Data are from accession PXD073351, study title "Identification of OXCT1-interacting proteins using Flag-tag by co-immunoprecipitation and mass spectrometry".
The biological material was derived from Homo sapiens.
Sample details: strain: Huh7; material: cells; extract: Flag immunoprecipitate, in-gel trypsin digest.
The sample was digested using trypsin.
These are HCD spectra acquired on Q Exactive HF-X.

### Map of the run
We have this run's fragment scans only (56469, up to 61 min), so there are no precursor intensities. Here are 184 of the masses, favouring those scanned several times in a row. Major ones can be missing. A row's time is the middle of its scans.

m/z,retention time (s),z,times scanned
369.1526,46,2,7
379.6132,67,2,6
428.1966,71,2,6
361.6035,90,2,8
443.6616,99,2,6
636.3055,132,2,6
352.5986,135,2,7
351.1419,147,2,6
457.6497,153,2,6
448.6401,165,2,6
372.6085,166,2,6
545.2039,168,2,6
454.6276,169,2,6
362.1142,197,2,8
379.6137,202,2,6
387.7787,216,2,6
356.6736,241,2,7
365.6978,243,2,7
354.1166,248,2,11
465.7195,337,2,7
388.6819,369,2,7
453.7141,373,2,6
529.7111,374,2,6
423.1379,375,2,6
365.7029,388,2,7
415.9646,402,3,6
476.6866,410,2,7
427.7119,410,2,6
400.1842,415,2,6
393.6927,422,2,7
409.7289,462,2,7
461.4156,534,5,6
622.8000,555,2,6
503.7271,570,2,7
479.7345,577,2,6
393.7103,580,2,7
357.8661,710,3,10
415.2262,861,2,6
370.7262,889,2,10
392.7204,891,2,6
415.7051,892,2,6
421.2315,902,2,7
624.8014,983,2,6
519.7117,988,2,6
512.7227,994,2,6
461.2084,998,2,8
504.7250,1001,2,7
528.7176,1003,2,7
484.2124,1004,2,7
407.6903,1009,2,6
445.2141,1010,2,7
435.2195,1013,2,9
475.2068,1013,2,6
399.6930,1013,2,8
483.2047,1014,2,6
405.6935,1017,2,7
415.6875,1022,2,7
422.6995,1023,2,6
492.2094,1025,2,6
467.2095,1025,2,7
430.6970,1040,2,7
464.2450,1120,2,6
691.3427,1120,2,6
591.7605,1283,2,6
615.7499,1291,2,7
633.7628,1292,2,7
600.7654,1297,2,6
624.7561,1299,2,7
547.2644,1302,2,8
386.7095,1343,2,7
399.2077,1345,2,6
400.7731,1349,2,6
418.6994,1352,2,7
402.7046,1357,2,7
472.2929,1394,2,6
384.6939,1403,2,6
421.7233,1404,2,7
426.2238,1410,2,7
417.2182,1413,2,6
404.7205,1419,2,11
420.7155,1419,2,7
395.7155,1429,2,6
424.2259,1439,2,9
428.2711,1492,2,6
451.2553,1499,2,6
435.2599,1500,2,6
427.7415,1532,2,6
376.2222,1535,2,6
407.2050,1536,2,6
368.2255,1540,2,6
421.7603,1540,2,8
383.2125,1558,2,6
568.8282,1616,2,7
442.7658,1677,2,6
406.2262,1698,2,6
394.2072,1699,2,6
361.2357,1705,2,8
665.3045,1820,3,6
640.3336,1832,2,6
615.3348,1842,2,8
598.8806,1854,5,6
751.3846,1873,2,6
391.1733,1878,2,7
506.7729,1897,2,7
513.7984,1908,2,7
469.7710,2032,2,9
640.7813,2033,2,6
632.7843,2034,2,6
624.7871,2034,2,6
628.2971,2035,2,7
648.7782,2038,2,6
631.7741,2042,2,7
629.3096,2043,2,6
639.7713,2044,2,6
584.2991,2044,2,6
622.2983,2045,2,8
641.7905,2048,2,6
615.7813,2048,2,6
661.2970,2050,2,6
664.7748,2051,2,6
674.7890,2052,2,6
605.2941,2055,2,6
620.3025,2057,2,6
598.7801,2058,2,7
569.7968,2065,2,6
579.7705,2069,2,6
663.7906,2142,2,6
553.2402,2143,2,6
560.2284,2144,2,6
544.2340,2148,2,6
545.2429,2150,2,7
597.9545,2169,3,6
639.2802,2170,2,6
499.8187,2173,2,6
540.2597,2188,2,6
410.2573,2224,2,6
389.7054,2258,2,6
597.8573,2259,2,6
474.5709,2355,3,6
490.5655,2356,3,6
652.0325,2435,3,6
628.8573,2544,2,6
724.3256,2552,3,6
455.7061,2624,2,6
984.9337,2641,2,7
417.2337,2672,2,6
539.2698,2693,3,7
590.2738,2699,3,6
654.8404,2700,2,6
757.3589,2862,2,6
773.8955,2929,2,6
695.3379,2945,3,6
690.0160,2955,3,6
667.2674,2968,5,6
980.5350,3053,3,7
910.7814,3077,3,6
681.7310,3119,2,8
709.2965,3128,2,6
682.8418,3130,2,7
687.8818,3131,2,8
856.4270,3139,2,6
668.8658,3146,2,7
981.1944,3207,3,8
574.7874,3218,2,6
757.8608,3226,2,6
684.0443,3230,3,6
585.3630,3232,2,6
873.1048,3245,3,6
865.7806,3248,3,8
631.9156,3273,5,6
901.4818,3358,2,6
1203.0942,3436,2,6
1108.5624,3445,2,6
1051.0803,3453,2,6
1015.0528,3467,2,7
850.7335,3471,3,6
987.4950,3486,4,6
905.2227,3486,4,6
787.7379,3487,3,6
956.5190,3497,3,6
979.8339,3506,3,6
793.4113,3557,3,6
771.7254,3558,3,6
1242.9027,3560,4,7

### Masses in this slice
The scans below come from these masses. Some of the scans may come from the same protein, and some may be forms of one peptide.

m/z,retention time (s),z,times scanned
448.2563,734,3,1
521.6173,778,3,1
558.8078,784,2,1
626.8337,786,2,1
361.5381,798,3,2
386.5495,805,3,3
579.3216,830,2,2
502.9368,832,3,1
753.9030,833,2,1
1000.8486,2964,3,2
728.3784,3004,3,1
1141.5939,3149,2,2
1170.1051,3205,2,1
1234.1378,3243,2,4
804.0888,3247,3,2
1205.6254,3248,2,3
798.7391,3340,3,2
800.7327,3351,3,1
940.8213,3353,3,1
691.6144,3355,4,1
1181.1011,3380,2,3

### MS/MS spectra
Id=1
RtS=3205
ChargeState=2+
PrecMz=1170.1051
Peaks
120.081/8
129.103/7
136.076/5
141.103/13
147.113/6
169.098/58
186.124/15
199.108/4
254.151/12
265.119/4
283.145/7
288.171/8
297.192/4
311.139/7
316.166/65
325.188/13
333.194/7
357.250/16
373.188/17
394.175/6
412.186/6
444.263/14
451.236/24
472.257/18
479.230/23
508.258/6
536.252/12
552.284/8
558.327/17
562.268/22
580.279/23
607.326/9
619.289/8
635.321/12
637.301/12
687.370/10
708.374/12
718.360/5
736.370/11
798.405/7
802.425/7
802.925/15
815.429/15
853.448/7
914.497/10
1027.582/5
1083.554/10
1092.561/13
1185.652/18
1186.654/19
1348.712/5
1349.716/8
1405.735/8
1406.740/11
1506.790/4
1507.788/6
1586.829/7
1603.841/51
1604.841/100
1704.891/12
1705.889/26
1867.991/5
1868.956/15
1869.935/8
Peak annotations: y1 at 147.113; y3 at 357.250; y6 at 558.327; y7 at 687.370; y8 at 815.429; y9 at 914.497; y10 at 1027.582; y12 at 1185.652; y13 at 1348.712; y14 at 1405.735; y15 at 1506.790; y16 at 1603.841; y16^2+ at 802.425; y17 at 1704.891; b3 at 254.151; b4 at 325.188; b5 at 472.257; b6 at 635.321; b7 at 736.370; y8-NH3 at 798.405; y21-NH3^2+ at 1083.554; b7-H2O at 718.360; a2 at 129.103; a4 at 297.192; a5 at 444.263; a6 at 607.326; a7 at 708.374; int PAF at 316.166; int FYT-H2O at 394.175; int FYT at 412.186; int PAFY at 479.230; int PAFYT at 580.279; imm F at 120.081; imm Y at 136.076; y12 M+1 at 1186.654; y13 M+1 at 1349.716; y14 M+1 at 1406.740; y15 M+1 at 1507.788
Best candidate: GVPAFYTPTGYGTLVQEGGSPIK
Estimated confidence: firm, 99%
Source protein: Succinyl-CoA:3-ketoacid coenzyme A transferase 1, mitochondrial (OXCT1, P55809)

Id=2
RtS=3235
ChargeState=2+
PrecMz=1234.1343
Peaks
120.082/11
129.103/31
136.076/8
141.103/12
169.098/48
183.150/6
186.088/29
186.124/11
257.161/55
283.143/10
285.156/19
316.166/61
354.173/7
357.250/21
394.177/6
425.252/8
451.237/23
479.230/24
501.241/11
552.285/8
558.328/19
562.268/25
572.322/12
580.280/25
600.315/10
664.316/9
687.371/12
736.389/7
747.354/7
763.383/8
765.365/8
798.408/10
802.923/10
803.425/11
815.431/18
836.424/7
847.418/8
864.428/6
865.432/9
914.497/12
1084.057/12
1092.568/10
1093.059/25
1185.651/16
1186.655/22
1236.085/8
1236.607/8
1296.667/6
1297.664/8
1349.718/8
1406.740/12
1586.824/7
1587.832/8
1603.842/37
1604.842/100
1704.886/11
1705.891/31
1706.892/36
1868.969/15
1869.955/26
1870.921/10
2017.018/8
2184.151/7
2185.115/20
Against scan 1, the neutral mass is about 128.06 Da heavier. The peaks in common include that scan's y3, y6, y7, y8, y9, y12, y16 and y17. Moved by the same mass: that scan's b5 to 600.315 (b7 here), b6 to 763.383 (b8 here), b7 to 864.428 (b9 here).
Peak annotations: y3 at 357.250; y6 at 558.328; y7 at 687.371; y8 at 815.431; y9 at 914.497; y12 at 1185.651; y16 at 1603.842; y17 at 1704.886; b3 at 186.088; b4 at 285.156; b7 at 600.315; b8 at 763.383; b9 at 864.428; y1-H2O at 129.103; y8-NH3 at 798.408; y16-NH3 at 1586.824; a4 at 257.161; a7 at 572.322; int PAF at 316.166; int PAFY at 479.230; int PAFYT at 580.280; imm F at 120.082; imm Y at 136.076; y12 M+1 at 1186.655; y16-NH3 M+1 at 1587.832
Best candidate: GAGVPAFYTPTGYGTLVQEGGSPIK
Estimated confidence: good, 90%
Source protein: Succinyl-CoA:3-ketoacid coenzyme A transferase 1, mitochondrial (OXCT1, P55809)

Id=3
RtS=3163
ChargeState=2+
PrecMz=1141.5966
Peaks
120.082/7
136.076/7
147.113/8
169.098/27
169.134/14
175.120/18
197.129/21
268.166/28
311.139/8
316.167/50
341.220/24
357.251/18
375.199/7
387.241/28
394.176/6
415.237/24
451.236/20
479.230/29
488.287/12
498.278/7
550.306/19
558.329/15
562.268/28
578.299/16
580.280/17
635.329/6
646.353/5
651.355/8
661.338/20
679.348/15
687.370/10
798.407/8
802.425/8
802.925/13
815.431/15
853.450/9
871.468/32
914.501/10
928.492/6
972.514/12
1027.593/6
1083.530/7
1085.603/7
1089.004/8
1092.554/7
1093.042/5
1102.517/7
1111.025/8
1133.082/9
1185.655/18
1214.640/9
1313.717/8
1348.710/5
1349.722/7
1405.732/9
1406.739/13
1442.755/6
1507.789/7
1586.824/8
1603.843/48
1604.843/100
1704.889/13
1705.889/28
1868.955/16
Compared with scan 1, the neutral mass is about 57.02 Da lighter. Shared peaks include that scan's y9, y10, y12, y13, y14, y16, y16^2+ and y17. Moved by the same mass: scan 1's b3 to 197.129 (b2 here), b4 to 268.166 (b3 here), b5 to 415.237 (b4 here), b6 to 578.299 (b5 here), b7 to 679.348 (b6 here).
Peak annotations: y1 at 147.113; y3 at 357.251; y6 at 558.329; y7 at 687.370; y8 at 815.431; y9 at 914.501; y10 at 1027.593; y12 at 1185.655; y13 at 1348.710; y14 at 1405.732; y16 at 1603.843; y16^2+ at 802.425; y17 at 1704.889; b2 at 197.129; b3 at 268.166; b4 at 415.237; b5 at 578.299; b6 at 679.348; y8-NH3 at 798.407; y16-NH3 at 1586.824; b6-H2O at 661.338; a2 at 169.134; a4 at 387.241; a5 at 550.306; a6 at 651.355; precursor-NH3^2+ at 1133.082; int PAF at 316.167; int LVQ at 341.220; int PAFY at 479.230; int PAFYT at 580.280; imm F at 120.082; imm Y at 136.076; y16^2+ M+1 at 802.925; y13 M+1 at 1349.722; y14 M+1 at 1406.739
Best candidate: VPAFYTPTGYGTLVQEGGSPIK
Estimated confidence: firm, 99%
Source protein: Succinyl-CoA:3-ketoacid coenzyme A transferase 1, mitochondrial (OXCT1, P55809)

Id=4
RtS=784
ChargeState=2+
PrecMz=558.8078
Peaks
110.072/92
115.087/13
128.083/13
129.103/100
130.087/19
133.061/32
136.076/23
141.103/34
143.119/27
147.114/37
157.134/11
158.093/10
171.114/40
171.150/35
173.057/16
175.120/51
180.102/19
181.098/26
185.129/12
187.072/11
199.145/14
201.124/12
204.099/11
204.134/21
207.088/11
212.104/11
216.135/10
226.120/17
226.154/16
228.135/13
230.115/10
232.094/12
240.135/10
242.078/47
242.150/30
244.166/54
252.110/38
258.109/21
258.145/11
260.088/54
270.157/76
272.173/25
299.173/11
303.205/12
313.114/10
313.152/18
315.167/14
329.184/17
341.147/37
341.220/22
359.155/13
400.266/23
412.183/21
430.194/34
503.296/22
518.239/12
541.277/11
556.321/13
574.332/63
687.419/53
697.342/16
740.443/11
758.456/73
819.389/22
Peak annotations: nothing assigned
Best candidate: no reliable match

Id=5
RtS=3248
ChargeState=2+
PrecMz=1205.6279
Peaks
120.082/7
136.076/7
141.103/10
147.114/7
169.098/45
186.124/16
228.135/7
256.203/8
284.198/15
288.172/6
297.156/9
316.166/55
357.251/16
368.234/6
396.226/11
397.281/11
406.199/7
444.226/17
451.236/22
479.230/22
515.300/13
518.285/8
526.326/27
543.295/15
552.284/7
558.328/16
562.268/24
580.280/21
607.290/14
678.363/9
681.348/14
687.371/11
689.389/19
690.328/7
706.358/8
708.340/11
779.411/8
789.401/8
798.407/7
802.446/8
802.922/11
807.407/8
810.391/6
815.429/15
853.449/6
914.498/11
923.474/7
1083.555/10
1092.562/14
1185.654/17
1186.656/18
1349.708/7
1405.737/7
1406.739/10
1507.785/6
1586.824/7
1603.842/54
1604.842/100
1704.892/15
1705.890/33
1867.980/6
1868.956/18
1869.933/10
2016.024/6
Against scan 2, the neutral mass is about 57.01 Da lighter. Shared peaks include that scan's y3, y6, y7, y8, y9, y12, y16 and y17. Shifted by that mass: that scan's b7 to 543.295 (b6 here), b8 to 706.358 (b7 here), b9 to 807.407 (b8 here).
Peak annotations: y1 at 147.114; y3 at 357.251; y6 at 558.328; y7 at 687.371; y8 at 815.429; y9 at 914.498; y12 at 1185.654; y14 at 1405.737; y16 at 1603.842; y17 at 1704.892; b3 at 228.135; b5 at 396.226; b6 at 543.295; b7 at 706.358; b8 at 807.407; y8-NH3 at 798.407; y16-NH3 at 1586.824; y21-NH3^2+ at 1083.555; b8-H2O at 789.401; a6 at 515.300; a7 at 678.363; a8 at 779.411; int PAF at 316.166; int PAFY at 479.230; int PAFYT at 580.280; imm F at 120.082; imm Y at 136.076; y12 M+1 at 1186.656; y14 M+1 at 1406.739; y16 M+1 at 1604.842
Best candidate: AGVPAFYTPTGYGTLVQEGGSPIK
Estimated confidence: firm, 99%
Source protein: Succinyl-CoA:3-ketoacid coenzyme A transferase 1, mitochondrial (OXCT1, P55809)

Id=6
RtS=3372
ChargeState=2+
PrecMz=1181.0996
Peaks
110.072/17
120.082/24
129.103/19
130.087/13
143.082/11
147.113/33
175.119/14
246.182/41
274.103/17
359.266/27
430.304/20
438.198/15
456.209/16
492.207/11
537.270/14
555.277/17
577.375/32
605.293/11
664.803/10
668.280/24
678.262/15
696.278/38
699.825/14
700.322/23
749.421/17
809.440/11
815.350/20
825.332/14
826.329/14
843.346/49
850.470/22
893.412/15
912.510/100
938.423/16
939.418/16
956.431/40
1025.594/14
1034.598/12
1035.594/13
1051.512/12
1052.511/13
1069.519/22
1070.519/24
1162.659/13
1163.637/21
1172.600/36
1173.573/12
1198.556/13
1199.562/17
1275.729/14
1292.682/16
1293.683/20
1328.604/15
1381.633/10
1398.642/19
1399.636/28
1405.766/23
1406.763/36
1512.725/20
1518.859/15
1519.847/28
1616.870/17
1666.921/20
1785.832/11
Peak annotations: y1 at 147.113; y2 at 246.182; y3 at 359.266; y4 at 430.304; y5 at 577.375; y7 at 749.421; y8 at 850.470; y10 at 1034.598; y11 at 1163.637; y12 at 1292.682; y13 at 1405.766; y14 at 1518.859; b6 at 696.278; b7 at 843.346; b8 at 956.431; b9 at 1069.519; b10 at 1198.556; b12 at 1398.642; b12^2+ at 699.825; y1-H2O at 129.103; y1-NH3 at 130.087; b6-H2O at 678.262; b7-H2O at 825.332; b7-NH3 at 826.329; b8-H2O at 938.423; b9-H2O at 1051.512; a6 at 668.280; a7 at 815.350; int TGD at 274.103; imm H at 110.072; imm F at 120.082; b12^2+ M+1 at 700.322; b8-H2O M+1 at 939.418; y10 M+1 at 1035.594; b9-H2O M+1 at 1052.511; b9 M+1 at 1070.519; b10 M+1 at 1199.562; y12 M+1 at 1293.683; b12 M+1 at 1399.636; y13 M+1 at 1406.763
Best candidate: EFN[Ammonia-loss]GQHFILEEAITGDFALVK
Estimated confidence: tentative, 45%
Other contenders: EFNGQ[Ammonia-loss]HFILEEAITGDFALVK - speculative, 25%
Localization is not certain.
Source protein: Succinyl-CoA:3-ketoacid coenzyme A transferase 1, mitochondrial (OXCT1, P55809), if the peptide is right

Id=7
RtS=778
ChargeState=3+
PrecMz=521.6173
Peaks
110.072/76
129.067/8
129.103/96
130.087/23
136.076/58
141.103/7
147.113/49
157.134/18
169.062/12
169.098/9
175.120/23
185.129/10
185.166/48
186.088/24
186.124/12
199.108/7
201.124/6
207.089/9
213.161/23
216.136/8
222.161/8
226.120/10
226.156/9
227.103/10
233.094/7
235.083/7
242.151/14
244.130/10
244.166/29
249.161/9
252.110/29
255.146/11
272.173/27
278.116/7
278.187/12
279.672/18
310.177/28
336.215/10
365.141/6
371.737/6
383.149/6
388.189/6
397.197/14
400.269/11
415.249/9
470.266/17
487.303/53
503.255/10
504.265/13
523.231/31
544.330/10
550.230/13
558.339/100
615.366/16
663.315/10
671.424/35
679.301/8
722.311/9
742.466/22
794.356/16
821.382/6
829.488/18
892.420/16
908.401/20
Peak annotations: y1 at 175.120; y2 at 272.173; y3 at 400.269; y4 at 487.303; y5 at 558.339; y5^2+ at 279.672; y6 at 671.424; y6^2+ at 336.215; y7 at 742.466; y7^2+ at 371.737; b2 at 278.116; b6 at 722.311; b7 at 821.382; b8 at 892.420; b9^2+ at 503.255; y2-NH3 at 255.146; int GSV-H2O at 226.120; int GSV at 244.130; imm Y at 136.076
Best candidate: YNK[Carbamidomethyl]DGSVAIASKPR
Estimated confidence: tentative, 60%
Other contenders: YNKD[Carbamidomethyl]GSVAIASKPR - speculative, 5%
Localization is not certain.
Source protein: Succinyl-CoA:3-ketoacid coenzyme A transferase 1, mitochondrial (OXCT1, P55809), if the peptide is right

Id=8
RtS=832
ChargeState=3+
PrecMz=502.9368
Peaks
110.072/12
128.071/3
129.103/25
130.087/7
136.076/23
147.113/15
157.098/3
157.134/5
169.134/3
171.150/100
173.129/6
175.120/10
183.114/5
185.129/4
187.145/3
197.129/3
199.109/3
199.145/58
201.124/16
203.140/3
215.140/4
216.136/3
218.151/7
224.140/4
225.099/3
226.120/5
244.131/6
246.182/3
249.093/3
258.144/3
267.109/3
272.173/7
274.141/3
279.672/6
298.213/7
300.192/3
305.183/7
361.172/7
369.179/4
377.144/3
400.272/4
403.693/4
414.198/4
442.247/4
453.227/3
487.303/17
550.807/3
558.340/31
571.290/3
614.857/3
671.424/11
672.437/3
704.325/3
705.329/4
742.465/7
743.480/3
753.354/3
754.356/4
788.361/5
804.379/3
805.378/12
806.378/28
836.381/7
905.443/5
Peak annotations: y1 at 175.120; y2 at 272.173; y3 at 400.272; y4 at 487.303; y5 at 558.340; y5^2+ at 279.672; y6 at 671.424; y7 at 742.465; y11^2+ at 550.807; y12^2+ at 614.857; b8 at 836.381; int GSV-H2O at 226.120; int GSV at 244.131; int SVA at 258.144; imm Y at 136.076
Best candidate: YN[Deamidated]KDGSVAIASKPR
Estimated confidence: firm, 98%
Source protein: Succinyl-CoA:3-ketoacid coenzyme A transferase 1, mitochondrial (OXCT1, P55809)

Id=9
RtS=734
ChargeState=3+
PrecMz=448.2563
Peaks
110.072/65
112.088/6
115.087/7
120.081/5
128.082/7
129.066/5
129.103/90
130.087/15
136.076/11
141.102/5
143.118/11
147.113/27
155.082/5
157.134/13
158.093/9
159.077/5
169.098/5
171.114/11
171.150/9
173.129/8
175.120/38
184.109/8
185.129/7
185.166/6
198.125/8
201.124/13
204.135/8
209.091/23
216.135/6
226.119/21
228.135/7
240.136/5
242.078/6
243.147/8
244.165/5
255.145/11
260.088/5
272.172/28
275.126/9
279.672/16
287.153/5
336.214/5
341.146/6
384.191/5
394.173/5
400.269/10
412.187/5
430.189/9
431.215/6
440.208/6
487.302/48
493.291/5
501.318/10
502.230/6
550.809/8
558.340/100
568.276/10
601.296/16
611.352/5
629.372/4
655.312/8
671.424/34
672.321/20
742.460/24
Against scan 8, this peptide measures about 164.04 Da lighter. The peaks in common include that scan's y2, y3, y4, y5, y5^2+, y6, y7 and y11^2+.
Peak annotations: y1 at 175.120; y2 at 272.172; y3 at 400.269; y4 at 487.302; y5 at 558.340; y5^2+ at 279.672; y6 at 671.424; y6^2+ at 336.214; y7 at 742.460; y10^2+ at 493.291; y11^2+ at 550.809; b2 at 243.147; b5 at 502.230; b6 at 601.296; y1-NH3 at 158.093; y2-NH3 at 255.145; b2-NH3 at 226.119; b3-NH3 at 341.146; b7-NH3 at 655.312; int VA-CO at 143.118; int AI-CO at 157.134; int AS at 159.077; int VA at 171.114; int AI at 185.129; int SK-H2O at 198.125; int SK at 216.135; int DGS-H2O at 242.078; int DGS at 260.088; imm R-NH3 at 112.088
Best candidate: NKDGSVAIASKPR
Estimated confidence: firm, 98%
Source protein: Succinyl-CoA:3-ketoacid coenzyme A transferase 1, mitochondrial (OXCT1, P55809)

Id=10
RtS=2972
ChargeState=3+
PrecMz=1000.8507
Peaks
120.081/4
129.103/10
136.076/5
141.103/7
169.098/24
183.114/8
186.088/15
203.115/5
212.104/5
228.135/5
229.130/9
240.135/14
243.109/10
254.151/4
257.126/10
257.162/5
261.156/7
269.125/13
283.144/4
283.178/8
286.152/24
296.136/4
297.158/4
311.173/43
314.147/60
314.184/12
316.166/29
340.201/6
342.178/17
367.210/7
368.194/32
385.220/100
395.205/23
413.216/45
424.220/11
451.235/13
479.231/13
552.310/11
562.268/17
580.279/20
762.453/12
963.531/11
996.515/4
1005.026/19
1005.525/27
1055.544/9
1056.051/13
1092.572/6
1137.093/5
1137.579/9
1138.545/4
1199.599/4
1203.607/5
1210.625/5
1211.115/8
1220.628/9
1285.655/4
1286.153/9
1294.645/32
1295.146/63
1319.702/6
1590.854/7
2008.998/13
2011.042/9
Peak annotations: y2 at 261.156; y3 at 424.220; y4 at 552.310; y6 at 762.453; y9 at 963.531; y10 at 1092.572; y11 at 1220.628; y12 at 1319.702; y15 at 1590.854; y19^2+ at 1005.026; y20^2+ at 1055.544; y22^2+ at 1210.625; b3 at 186.088; b4 at 257.126; b5 at 314.147; b6 at 413.216; y1-H2O at 129.103; y11-NH3 at 1203.607; y19-NH3^2+ at 996.515; y24-H2O^2+ at 1285.655; y24-NH3^2+ at 1286.153; b5-H2O at 296.136; b6-H2O at 395.205; a4 at 229.130; a5 at 286.152; a6 at 385.220; int AGV at 228.135; int GGAG at 243.109; int GVP at 254.151; int PAF at 316.166; int PAFY at 479.231; int PAFYT at 580.279; imm F at 120.081; imm Y at 136.076; y19^2+ M+1 at 1005.525; y20^2+ M+1 at 1056.051
Best candidate: AGGAGVPAFYTPTGYGTLVQEGGSPIKYNK
Estimated confidence: firm, 99%
Source protein: Succinyl-CoA:3-ketoacid coenzyme A transferase 1, mitochondrial (OXCT1, P55809)

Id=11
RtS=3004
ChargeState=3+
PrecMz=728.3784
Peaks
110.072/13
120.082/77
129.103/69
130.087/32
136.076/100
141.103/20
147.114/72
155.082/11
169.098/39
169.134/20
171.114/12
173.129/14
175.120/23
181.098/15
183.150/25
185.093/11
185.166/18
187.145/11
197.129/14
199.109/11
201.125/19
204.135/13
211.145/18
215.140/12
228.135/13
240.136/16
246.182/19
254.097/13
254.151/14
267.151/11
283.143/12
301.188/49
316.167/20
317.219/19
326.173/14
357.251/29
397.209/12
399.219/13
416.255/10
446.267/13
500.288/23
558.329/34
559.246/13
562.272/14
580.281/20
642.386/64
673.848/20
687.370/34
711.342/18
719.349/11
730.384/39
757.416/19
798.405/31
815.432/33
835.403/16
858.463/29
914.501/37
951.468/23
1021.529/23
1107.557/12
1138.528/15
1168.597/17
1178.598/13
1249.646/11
Compared with scan 3, the neutral mass is about 99.07 Da lighter. The peaks in common include that scan's y1, y3, y6, y7, y8 and y9. Shifted by that mass: that scan's b3 to 169.098 (b2 here), b4 to 316.167 (b3 here), b6 to 580.281 (b5 here).
Peak annotations: y1 at 147.114; y3 at 357.251; y6 at 558.329; y7 at 687.370; y8 at 815.432; y9 at 914.501; b2 at 169.098; b3 at 316.167; b5 at 580.281; b8 at 835.403; y1-H2O at 129.103; y1-NH3 at 130.087; y8-NH3 at 798.405; b5-H2O at 562.272; b11-H2O at 1138.528; a2 at 141.103; int TP-CO at 171.114; int TP-H2O at 181.098; int PI-CO at 183.150; int SP at 185.093; int TL-CO at 187.145; int TL-H2O at 197.129; int TP at 199.109; int PI at 211.145; int TL at 215.140; int VQ at 228.135; imm F at 120.082; imm Y at 136.076
Best candidate: PAFYTPTGYGTLVQEGGSPIK
Estimated confidence: firm, 99%
Source protein: Succinyl-CoA:3-ketoacid coenzyme A transferase 1, mitochondrial (OXCT1, P55809)

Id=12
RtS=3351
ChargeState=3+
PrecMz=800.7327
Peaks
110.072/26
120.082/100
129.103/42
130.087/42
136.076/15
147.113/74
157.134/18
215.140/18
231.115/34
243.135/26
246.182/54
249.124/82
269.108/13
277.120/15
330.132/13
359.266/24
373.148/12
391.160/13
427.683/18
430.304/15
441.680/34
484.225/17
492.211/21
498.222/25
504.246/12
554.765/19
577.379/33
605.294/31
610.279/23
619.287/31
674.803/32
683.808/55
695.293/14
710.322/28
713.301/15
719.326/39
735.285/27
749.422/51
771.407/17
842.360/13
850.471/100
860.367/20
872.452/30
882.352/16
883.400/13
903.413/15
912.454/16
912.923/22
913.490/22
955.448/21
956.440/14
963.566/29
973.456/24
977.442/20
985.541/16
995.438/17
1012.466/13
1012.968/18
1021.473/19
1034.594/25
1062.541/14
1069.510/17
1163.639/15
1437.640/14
Peak annotations: nothing assigned
Best candidate: no peptide assigned

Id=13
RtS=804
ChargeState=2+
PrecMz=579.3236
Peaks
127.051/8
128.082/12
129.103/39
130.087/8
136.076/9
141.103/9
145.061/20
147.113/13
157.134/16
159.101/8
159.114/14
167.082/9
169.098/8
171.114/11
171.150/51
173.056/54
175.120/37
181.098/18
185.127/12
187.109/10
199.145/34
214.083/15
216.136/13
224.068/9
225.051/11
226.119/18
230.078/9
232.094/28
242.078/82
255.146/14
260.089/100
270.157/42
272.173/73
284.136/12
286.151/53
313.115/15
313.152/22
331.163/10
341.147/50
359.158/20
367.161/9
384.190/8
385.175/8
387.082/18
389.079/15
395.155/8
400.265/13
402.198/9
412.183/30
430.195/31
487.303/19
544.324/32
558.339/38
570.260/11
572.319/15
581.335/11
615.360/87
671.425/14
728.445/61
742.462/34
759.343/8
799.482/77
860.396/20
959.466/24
Peak annotations: y1 at 175.120; y2 at 272.173; y4 at 544.324; y5 at 615.360; y6 at 728.445; y7 at 799.482; b2 at 173.056; b3 at 260.089; b4 at 359.158; b5 at 430.195; y2-NH3 at 255.146; b3-H2O at 242.078; b4-H2O at 341.147; b5-H2O at 412.183; a2 at 145.061; a3 at 232.094; a4 at 331.163; a5 at 402.198; int AI-CO at 157.134; int SV-CO at 159.114; int SV-H2O at 169.098; int VA at 171.114; int AI at 185.127; int SV at 187.109
Best candidate: DGSVAIASK[Carbamidomethyl]PR
Estimated confidence: tentative, 55%
Source protein: Succinyl-CoA:3-ketoacid coenzyme A transferase 1, mitochondrial (OXCT1, P55809), if the peptide is right

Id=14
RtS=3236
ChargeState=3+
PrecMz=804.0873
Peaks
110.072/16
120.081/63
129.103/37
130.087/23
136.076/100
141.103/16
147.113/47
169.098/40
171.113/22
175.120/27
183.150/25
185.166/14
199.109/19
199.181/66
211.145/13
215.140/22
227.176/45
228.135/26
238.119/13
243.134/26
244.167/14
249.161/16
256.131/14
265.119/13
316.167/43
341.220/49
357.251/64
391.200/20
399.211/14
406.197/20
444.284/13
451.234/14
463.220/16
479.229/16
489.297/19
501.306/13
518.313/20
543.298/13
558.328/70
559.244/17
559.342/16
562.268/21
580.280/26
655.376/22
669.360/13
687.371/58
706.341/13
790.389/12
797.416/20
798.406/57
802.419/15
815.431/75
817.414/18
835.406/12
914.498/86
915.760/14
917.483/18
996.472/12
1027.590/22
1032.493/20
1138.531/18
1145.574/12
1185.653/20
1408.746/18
Same neutral mass as scan 5, at another charge and at about the same time. Shared peaks include that scan's b6, y1, y3, y6, y7, y8, y9 and y12.
Peak annotations: y1 at 147.113; y3 at 357.251; y4 at 444.284; y5 at 501.306; y6 at 558.328; y7 at 687.371; y8 at 815.431; y9 at 914.498; y10 at 1027.590; y12 at 1185.653; y16^2+ at 802.419; b3 at 228.135; b6 at 543.298; y1-H2O at 129.103; y1-NH3 at 130.087; y7-H2O at 669.360; y8-H2O at 797.416; y8-H2O^2+ at 399.211; precursor-NH3^3+ at 798.406; int PA-CO at 141.103; int PA at 169.098; int TP-CO at 171.113; int PI-CO at 183.150; int TP at 199.109; int PI at 211.145; int TL at 215.140; int PTG-H2O at 238.119; int PTG at 256.131; int YT at 265.119; int PAF at 316.167; int LVQ at 341.220; int YTPT at 463.220; int PAFY at 479.229; int PAFYT at 580.280; imm F at 120.081; imm Y at 136.076
Best candidate: AGVPAFYTPTGYGTLVQEGGSPIK
Estimated confidence: firm, 99%
Source protein: Succinyl-CoA:3-ketoacid coenzyme A transferase 1, mitochondrial (OXCT1, P55809)

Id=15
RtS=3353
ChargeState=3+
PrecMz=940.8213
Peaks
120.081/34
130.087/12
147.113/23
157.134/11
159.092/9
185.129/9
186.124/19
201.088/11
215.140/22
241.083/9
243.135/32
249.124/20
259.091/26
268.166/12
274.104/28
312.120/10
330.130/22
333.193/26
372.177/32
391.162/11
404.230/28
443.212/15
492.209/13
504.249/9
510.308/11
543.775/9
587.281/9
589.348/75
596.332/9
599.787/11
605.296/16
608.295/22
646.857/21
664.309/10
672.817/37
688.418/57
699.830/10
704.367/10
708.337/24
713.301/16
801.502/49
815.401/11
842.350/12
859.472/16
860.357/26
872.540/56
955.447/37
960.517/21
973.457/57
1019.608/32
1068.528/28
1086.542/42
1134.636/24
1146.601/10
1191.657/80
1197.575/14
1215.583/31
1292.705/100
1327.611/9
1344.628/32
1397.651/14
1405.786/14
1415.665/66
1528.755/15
Peak annotations: y1 at 147.113; y2 at 333.193; y3 at 404.230; y4 at 589.348; y5 at 688.418; y6 at 801.502; y7 at 872.540; y8 at 1019.608; y8^2+ at 510.308; y9 at 1134.636; y10 at 1191.657; y10^2+ at 596.332; y11 at 1292.705; y11^2+ at 646.857; y12 at 1405.786; b3 at 391.162; b6 at 713.301; b8 at 973.457; b9 at 1086.542; b9^2+ at 543.775; b10 at 1215.583; b10^2+ at 608.295; b11 at 1344.628; b11^2+ at 672.817; b12 at 1415.665; b12^2+ at 708.337; b13 at 1528.755; b14^2+ at 815.401; y1-NH3 at 130.087; b8-H2O at 955.447; b9-H2O at 1068.528; b10-H2O at 1197.575; b10-NH3^2+ at 599.787; b11-NH3 at 1327.611; b11-NH3^2+ at 664.309; b12-H2O at 1397.651; b12-NH3^2+ at 699.830; a2 at 249.124; int AI-CO at 157.134; int AI at 185.129; int EA at 201.088; int IT at 215.140; int LE at 243.135; int TGD at 274.104; int EEA-H2O at 312.120; int EEA at 330.130; int LEE at 372.177; int LEEA at 443.212; imm F at 120.081; imm W at 159.092
Best candidate: EFNGQHFILEEAITGDFALVK[Carbamidomethyl]AWK
Estimated confidence: good, 90%
Source protein: Succinyl-CoA:3-ketoacid coenzyme A transferase 1, mitochondrial (OXCT1, P55809)

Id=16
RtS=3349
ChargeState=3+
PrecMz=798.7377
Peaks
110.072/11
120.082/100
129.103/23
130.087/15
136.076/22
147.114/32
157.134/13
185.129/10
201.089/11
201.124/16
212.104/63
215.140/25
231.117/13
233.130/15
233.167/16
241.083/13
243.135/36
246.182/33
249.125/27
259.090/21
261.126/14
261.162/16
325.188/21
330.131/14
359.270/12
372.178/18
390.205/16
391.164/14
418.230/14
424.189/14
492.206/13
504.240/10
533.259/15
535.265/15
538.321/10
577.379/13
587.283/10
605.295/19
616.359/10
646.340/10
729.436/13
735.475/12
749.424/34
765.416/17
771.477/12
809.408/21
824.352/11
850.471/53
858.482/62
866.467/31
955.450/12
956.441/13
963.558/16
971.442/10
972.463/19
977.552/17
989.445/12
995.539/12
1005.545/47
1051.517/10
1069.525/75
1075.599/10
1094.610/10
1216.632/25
Peak annotations: y1 at 147.114; y2 at 246.182; y3 at 359.270; y5 at 577.379; y7 at 749.424; y8 at 850.471; y9 at 963.558; b3 at 391.164; b8 at 989.445; y1-H2O at 129.103; y1-NH3 at 130.087; b8-H2O at 971.442; a2 at 249.125; int EEA at 330.131; int LEE at 372.178; imm H at 110.072; imm F at 120.082
Best candidate: EFNGQH[Oxidation]FILEEAITGDFALVK
Estimated confidence: speculative, 35%
Source protein: Succinyl-CoA:3-ketoacid coenzyme A transferase 1, mitochondrial (OXCT1, P55809), if the peptide is right

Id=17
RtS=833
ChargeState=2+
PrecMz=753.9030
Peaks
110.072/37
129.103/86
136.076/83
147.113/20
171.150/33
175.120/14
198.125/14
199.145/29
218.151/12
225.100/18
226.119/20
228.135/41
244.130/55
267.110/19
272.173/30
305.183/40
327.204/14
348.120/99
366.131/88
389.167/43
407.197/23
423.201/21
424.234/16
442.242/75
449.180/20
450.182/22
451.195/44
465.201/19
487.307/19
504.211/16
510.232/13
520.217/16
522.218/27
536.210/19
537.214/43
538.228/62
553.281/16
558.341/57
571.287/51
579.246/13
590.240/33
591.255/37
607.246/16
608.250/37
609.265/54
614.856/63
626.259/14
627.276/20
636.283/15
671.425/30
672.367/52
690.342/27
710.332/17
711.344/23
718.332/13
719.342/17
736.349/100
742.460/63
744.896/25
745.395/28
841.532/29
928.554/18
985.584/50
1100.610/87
The same neutral mass as scan 8, in a different charge state and at about the same time. Recurring here: scan 8's y1, y2, y4, y5, y6, y7 and y12^2+.
Peak annotations: y1 at 175.120; y2 at 272.173; y4 at 487.307; y5 at 558.341; y6 at 671.425; y7 at 742.460; y8 at 841.532; y9 at 928.554; y10 at 985.584; y11 at 1100.610; y12^2+ at 614.856; y13^2+ at 672.367; b3 at 407.197; b4 at 522.218; b5 at 579.246; b4-H2O at 504.211; precursor-H2O^2+ at 744.896; precursor-NH3^2+ at 745.395; int GSV-H2O at 226.119; int GSV at 244.130; imm Y at 136.076
Best candidate: YN[Deamidated]KDGSVAIASKPR
Estimated confidence: firm, 99%
Source protein: Succinyl-CoA:3-ketoacid coenzyme A transferase 1, mitochondrial (OXCT1, P55809)

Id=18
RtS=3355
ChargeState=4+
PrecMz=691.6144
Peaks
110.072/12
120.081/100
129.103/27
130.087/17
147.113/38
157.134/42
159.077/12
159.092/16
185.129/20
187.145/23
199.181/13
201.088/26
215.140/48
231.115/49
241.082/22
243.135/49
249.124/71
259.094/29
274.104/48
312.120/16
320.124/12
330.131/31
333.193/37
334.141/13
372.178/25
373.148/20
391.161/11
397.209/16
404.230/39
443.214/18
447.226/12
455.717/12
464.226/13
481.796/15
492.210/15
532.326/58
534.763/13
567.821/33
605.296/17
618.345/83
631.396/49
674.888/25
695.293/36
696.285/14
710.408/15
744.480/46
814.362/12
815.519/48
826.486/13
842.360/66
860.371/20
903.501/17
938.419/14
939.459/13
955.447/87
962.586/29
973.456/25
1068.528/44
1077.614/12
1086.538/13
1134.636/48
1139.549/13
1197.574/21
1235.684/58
Against scan 15, this peptide measures about 57.01 Da lighter. The peaks in common include that scan's b3, b8, b9, y1, y2 and y3. Moved by the same mass: that scan's y4 to 532.326, y5 to 631.396, y6 to 744.480, y7 to 815.519, y8 to 962.586.
Peak annotations: y1 at 147.113; y2 at 333.193; y3 at 404.230; y4 at 532.326; y5 at 631.396; y6 at 744.480; y7 at 815.519; y8 at 962.586; y8^2+ at 481.796; y9 at 1077.614; y10 at 1134.636; y10^2+ at 567.821; y11 at 1235.684; y11^2+ at 618.345; y12^2+ at 674.888; y13^2+ at 710.408; b3 at 391.161; b7 at 860.371; b8 at 973.456; b9 at 1086.538; y1-H2O at 129.103; y1-NH3 at 130.087; b6-H2O at 695.293; b7-H2O at 842.360; b8-H2O at 955.447; b9-H2O at 1068.528; b10-H2O at 1197.574; a2 at 249.124; int AI-CO at 157.134; int TG at 159.077; int AI at 185.129; int IT-CO at 187.145; int EA at 201.088; int IT at 215.140; int EE-H2O at 241.082; int LE at 243.135; int EE at 259.094; int TGD at 274.104; int EEA-H2O at 312.120; int GDF at 320.124; int EEA at 330.131; int DFA at 334.141; int LEE at 372.178; int LEEA at 443.214; int DFAL at 447.226; imm H at 110.072; imm F at 120.081; imm W at 159.092
Best candidate: EFNGQHFILEEAITGDFALVKAWK
Estimated confidence: firm, 99%
Source protein: Succinyl-CoA:3-ketoacid coenzyme A transferase 1, mitochondrial (OXCT1, P55809)

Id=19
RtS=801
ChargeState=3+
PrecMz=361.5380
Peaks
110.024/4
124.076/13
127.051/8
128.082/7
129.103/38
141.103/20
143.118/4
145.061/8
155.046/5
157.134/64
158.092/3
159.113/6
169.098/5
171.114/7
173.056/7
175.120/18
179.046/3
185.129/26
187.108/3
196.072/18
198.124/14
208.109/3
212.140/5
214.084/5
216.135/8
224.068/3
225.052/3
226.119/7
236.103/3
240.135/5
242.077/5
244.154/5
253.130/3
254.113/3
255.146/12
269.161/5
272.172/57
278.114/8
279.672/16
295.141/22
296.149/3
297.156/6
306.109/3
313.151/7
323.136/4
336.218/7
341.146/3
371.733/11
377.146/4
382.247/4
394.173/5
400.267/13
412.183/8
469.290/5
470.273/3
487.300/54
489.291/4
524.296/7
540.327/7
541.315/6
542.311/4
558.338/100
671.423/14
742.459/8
Against scan 9, the neutral mass is about 260.15 Da lighter. The peaks in common include that scan's y2, y3, y4, y5, y5^2+, y6, y6^2+ and y7. Shifted by that mass: that scan's b5 to 242.077 (b3 here), b6 to 341.146 (b4 here).
Peak annotations: y1 at 175.120; y2 at 272.172; y3 at 400.267; y4 at 487.300; y4^2+ at 244.154; y5 at 558.338; y5^2+ at 279.672; y6 at 671.423; y6^2+ at 336.218; y7 at 742.459; y7^2+ at 371.733; b2 at 173.056; b3 at 242.077; b4 at 341.146; b5 at 412.183; y1-NH3 at 158.092; y2-NH3 at 255.146; y4-H2O at 469.290; y4-NH3 at 470.273; y5-H2O at 540.327; y5-NH3 at 541.315; b2-H2O at 155.046; b3-H2O at 224.068; b4-H2O at 323.136; b5-H2O at 394.173; a2 at 145.061; a3 at 214.084; a4 at 313.151; int GS[Dehydrated] at 127.051; int S[Dehydrated]V-CO at 141.103; int VA-CO at 143.118; int AI-CO at 157.134; int S[Dehydrated]V at 169.098; int VA at 171.114; int AI at 185.129; int SK-H2O at 198.124; int GS[Dehydrated]V-H2O at 208.109; int SK at 216.135; int GS[Dehydrated]V at 226.119; int S[Dehydrated]VA at 240.135; int GS[Dehydrated]VA at 297.156
Best candidate: DGS[Dehydrated]VAIASKPR
Estimated confidence: tentative, 60%
Other contenders: D[Dehydrated]GSVAIASKPR - speculative, 25%
Localization is not certain.
Source protein: Succinyl-CoA:3-ketoacid coenzyme A transferase 1, mitochondrial (OXCT1, P55809)

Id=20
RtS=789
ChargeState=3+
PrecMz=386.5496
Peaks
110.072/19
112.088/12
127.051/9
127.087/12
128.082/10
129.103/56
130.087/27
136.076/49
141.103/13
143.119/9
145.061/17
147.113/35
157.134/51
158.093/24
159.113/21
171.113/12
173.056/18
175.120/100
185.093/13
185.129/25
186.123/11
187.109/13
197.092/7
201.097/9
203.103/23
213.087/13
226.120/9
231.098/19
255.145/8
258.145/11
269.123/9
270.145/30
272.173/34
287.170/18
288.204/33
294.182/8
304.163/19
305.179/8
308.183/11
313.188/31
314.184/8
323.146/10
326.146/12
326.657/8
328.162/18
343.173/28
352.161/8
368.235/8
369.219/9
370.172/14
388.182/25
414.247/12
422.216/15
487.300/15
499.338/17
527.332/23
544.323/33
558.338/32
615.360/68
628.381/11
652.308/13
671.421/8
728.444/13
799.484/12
Relative to scan 17, the neutral mass is about 349.16 Da lighter. Recurring here: that scan's y1 and y2. Moved by the same mass: that scan's b4 to 173.056 (b2 here).
Peak annotations: y1 at 175.120; y2 at 272.173; y4 at 544.323; y5 at 615.360; y5^2+ at 308.183; y6 at 728.444; y7 at 799.484; b2 at 173.056; y1-NH3 at 158.093; y2-NH3 at 255.145; a2 at 145.061; int SVA at 258.145; imm R-NH3 at 112.088
Best candidate: DGSVAIASK[Carbamidomethyl]PR
Estimated confidence: fair, 70%
Source protein: Succinyl-CoA:3-ketoacid coenzyme A transferase 1, mitochondrial (OXCT1, P55809), if the peptide is right

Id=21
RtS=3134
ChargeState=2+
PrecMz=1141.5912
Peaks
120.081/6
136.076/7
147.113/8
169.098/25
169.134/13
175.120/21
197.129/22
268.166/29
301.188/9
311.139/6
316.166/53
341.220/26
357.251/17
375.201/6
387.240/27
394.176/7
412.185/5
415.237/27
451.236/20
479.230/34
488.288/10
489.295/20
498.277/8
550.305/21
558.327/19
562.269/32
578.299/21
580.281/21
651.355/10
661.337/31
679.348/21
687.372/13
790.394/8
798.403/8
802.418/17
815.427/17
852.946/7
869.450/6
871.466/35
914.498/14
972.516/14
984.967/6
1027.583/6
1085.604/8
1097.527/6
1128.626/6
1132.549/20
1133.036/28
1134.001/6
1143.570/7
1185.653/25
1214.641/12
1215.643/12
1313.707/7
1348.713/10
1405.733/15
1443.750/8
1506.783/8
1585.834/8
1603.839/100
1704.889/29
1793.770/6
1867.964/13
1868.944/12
Same precursor as scan 3 and at about the same time. Shared peaks include that scan's y9, y10, y12, y13, y14, y16, y16^2+ and y17.
Peak annotations: y1 at 147.113; y3 at 357.251; y6 at 558.327; y7 at 687.372; y8 at 815.427; y9 at 914.498; y10 at 1027.583; y11 at 1128.626; y12 at 1185.653; y13 at 1348.713; y14 at 1405.733; y15 at 1506.783; y16 at 1603.839; y16^2+ at 802.418; y17 at 1704.889; y17^2+ at 852.946; y18 at 1867.964; b2 at 197.129; b3 at 268.166; b4 at 415.237; b5 at 578.299; b6 at 679.348; b10 at 1097.527; y8-NH3 at 798.403; y16-H2O at 1585.834; b6-H2O at 661.337; a2 at 169.134; a4 at 387.240; a5 at 550.305; a6 at 651.355; int PA at 169.098; int FY at 311.139; int PAF at 316.166; int LVQ at 341.220; int FYT-H2O at 394.176; int FYT at 412.185; int PAFY at 479.230; int PAFYT at 580.281; imm F at 120.081; imm Y at 136.076
Best candidate: VPAFYTPTGYGTLVQEGGSPIK
Estimated confidence: firm, 99%
Source protein: Succinyl-CoA:3-ketoacid coenzyme A transferase 1, mitochondrial (OXCT1, P55809)

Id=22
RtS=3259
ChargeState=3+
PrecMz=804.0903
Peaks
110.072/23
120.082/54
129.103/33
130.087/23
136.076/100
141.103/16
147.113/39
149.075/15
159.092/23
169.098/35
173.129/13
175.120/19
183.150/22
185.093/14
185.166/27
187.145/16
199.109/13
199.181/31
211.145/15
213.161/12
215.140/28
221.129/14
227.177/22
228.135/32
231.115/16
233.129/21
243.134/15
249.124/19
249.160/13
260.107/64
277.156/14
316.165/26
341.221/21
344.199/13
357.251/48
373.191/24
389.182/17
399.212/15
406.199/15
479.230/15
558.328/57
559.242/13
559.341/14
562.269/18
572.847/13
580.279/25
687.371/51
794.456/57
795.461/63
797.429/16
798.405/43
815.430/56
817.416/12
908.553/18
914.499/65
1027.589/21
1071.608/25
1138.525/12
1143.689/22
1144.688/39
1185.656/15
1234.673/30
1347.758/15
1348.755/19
The same neutral mass as scan 5, at another charge and at about the same time. Shared peaks include that scan's b3, y1, y3, y6, y7, y8, y9 and y12.
Peak annotations: y1 at 147.113; y3 at 357.251; y6 at 558.328; y7 at 687.371; y8 at 815.430; y9 at 914.499; y10 at 1027.589; y12 at 1185.656; b3 at 228.135; y1-H2O at 129.103; y1-NH3 at 130.087; y8-H2O^2+ at 399.212; precursor-NH3^3+ at 798.405; int PAF at 316.165; int LVQ at 341.221; int PAFY at 479.230; int PAFYT at 580.279; imm F at 120.082; imm Y at 136.076
Best candidate: AGVPAFYTPTGYGTLVQEGGSPIK
Estimated confidence: good, 90%
Source protein: Succinyl-CoA:3-ketoacid coenzyme A transferase 1, mitochondrial (OXCT1, P55809)

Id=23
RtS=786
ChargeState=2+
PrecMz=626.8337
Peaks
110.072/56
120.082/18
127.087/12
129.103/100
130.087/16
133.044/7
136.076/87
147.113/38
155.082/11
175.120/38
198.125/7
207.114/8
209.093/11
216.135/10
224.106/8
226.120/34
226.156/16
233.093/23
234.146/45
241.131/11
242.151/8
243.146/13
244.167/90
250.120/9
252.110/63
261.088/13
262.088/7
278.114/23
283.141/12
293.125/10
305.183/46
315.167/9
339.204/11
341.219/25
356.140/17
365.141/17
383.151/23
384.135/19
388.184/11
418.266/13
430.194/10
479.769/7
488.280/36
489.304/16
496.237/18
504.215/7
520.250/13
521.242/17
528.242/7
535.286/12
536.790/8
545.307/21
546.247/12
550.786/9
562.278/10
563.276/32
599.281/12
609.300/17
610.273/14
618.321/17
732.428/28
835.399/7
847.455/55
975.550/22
Peak annotations: y1 at 147.113; y2 at 234.146; y3 at 305.183; y4 at 418.266; y5 at 489.304; y8 at 732.428; y9 at 847.455; y10 at 975.550; y10^2+ at 488.280; b2 at 278.114; b4 at 521.242; b8 at 835.399; y1-H2O at 129.103; y1-NH3 at 130.087; y2-H2O at 216.135; y10-NH3^2+ at 479.769; y11-NH3^2+ at 536.790; b2-NH3 at 261.088; b4-NH3 at 504.215; a2 at 250.120; precursor-NH3^2+ at 618.321; int GSVA at 315.167; int KDGS at 388.184; imm Y at 136.076
Best candidate: YNKDGSVAIASK
Estimated confidence: firm, 99%
Source protein: Succinyl-CoA:3-ketoacid coenzyme A transferase 1, mitochondrial (OXCT1, P55809)

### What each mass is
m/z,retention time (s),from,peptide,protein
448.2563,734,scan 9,NKDGSVAIASKPR,OXCT1
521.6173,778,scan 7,YNK[Carbamidomethyl]DGSVAIASKPR (uncertain),"OXCT1, if the peptide is right"
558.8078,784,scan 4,unassigned,-
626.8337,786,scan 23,YNKDGSVAIASK,OXCT1
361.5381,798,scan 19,DGS[Dehydrated]VAIASKPR (site uncertain),OXCT1
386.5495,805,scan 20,DGSVAIASK[Carbamidomethyl]PR (uncertain),"OXCT1, if the peptide is right"
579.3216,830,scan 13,DGSVAIASK[Carbamidomethyl]PR (uncertain),"OXCT1, if the peptide is right"
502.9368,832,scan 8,YN[Deamidated]KDGSVAIASKPR,OXCT1
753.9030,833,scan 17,YN[Deamidated]KDGSVAIASKPR,OXCT1
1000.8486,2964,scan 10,AGGAGVPAFYTPTGYGTLVQEGGSPIKYNK,OXCT1
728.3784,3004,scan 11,PAFYTPTGYGTLVQEGGSPIK,OXCT1
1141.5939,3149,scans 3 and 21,VPAFYTPTGYGTLVQEGGSPIK,OXCT1
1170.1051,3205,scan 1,GVPAFYTPTGYGTLVQEGGSPIK,OXCT1
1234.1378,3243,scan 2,GAGVPAFYTPTGYGTLVQEGGSPIK,OXCT1
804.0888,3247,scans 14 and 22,AGVPAFYTPTGYGTLVQEGGSPIK,OXCT1
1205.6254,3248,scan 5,AGVPAFYTPTGYGTLVQEGGSPIK,OXCT1
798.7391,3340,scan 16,EFNGQH[Oxidation]FILEEAITGDFALVK (only a guess),"OXCT1, if the peptide is right"
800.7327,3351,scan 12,unassigned,-
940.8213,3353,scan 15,EFNGQHFILEEAITGDFALVK[Carbamidomethyl]AWK,OXCT1
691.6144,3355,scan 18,EFNGQHFILEEAITGDFALVKAWK,OXCT1
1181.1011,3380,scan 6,EFN[Ammonia-loss]GQHFILEEAITGDFALVK (only a guess),"OXCT1, if the peptide is right"

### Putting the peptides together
- Scans 1, 2, 3, 5, 8, 9, 10, 11, 14, 15, 17, 18, 19, 21, 22 and 23: 11 peptides of Succinyl-CoA:3-ketoacid coenzyme A transferase 1, mitochondrial (OXCT1, P55809). These scans cover residues 147-187 and 191-214 of its 520 residues. Scans 6, 7, 13, 16 and 20 may belong here too.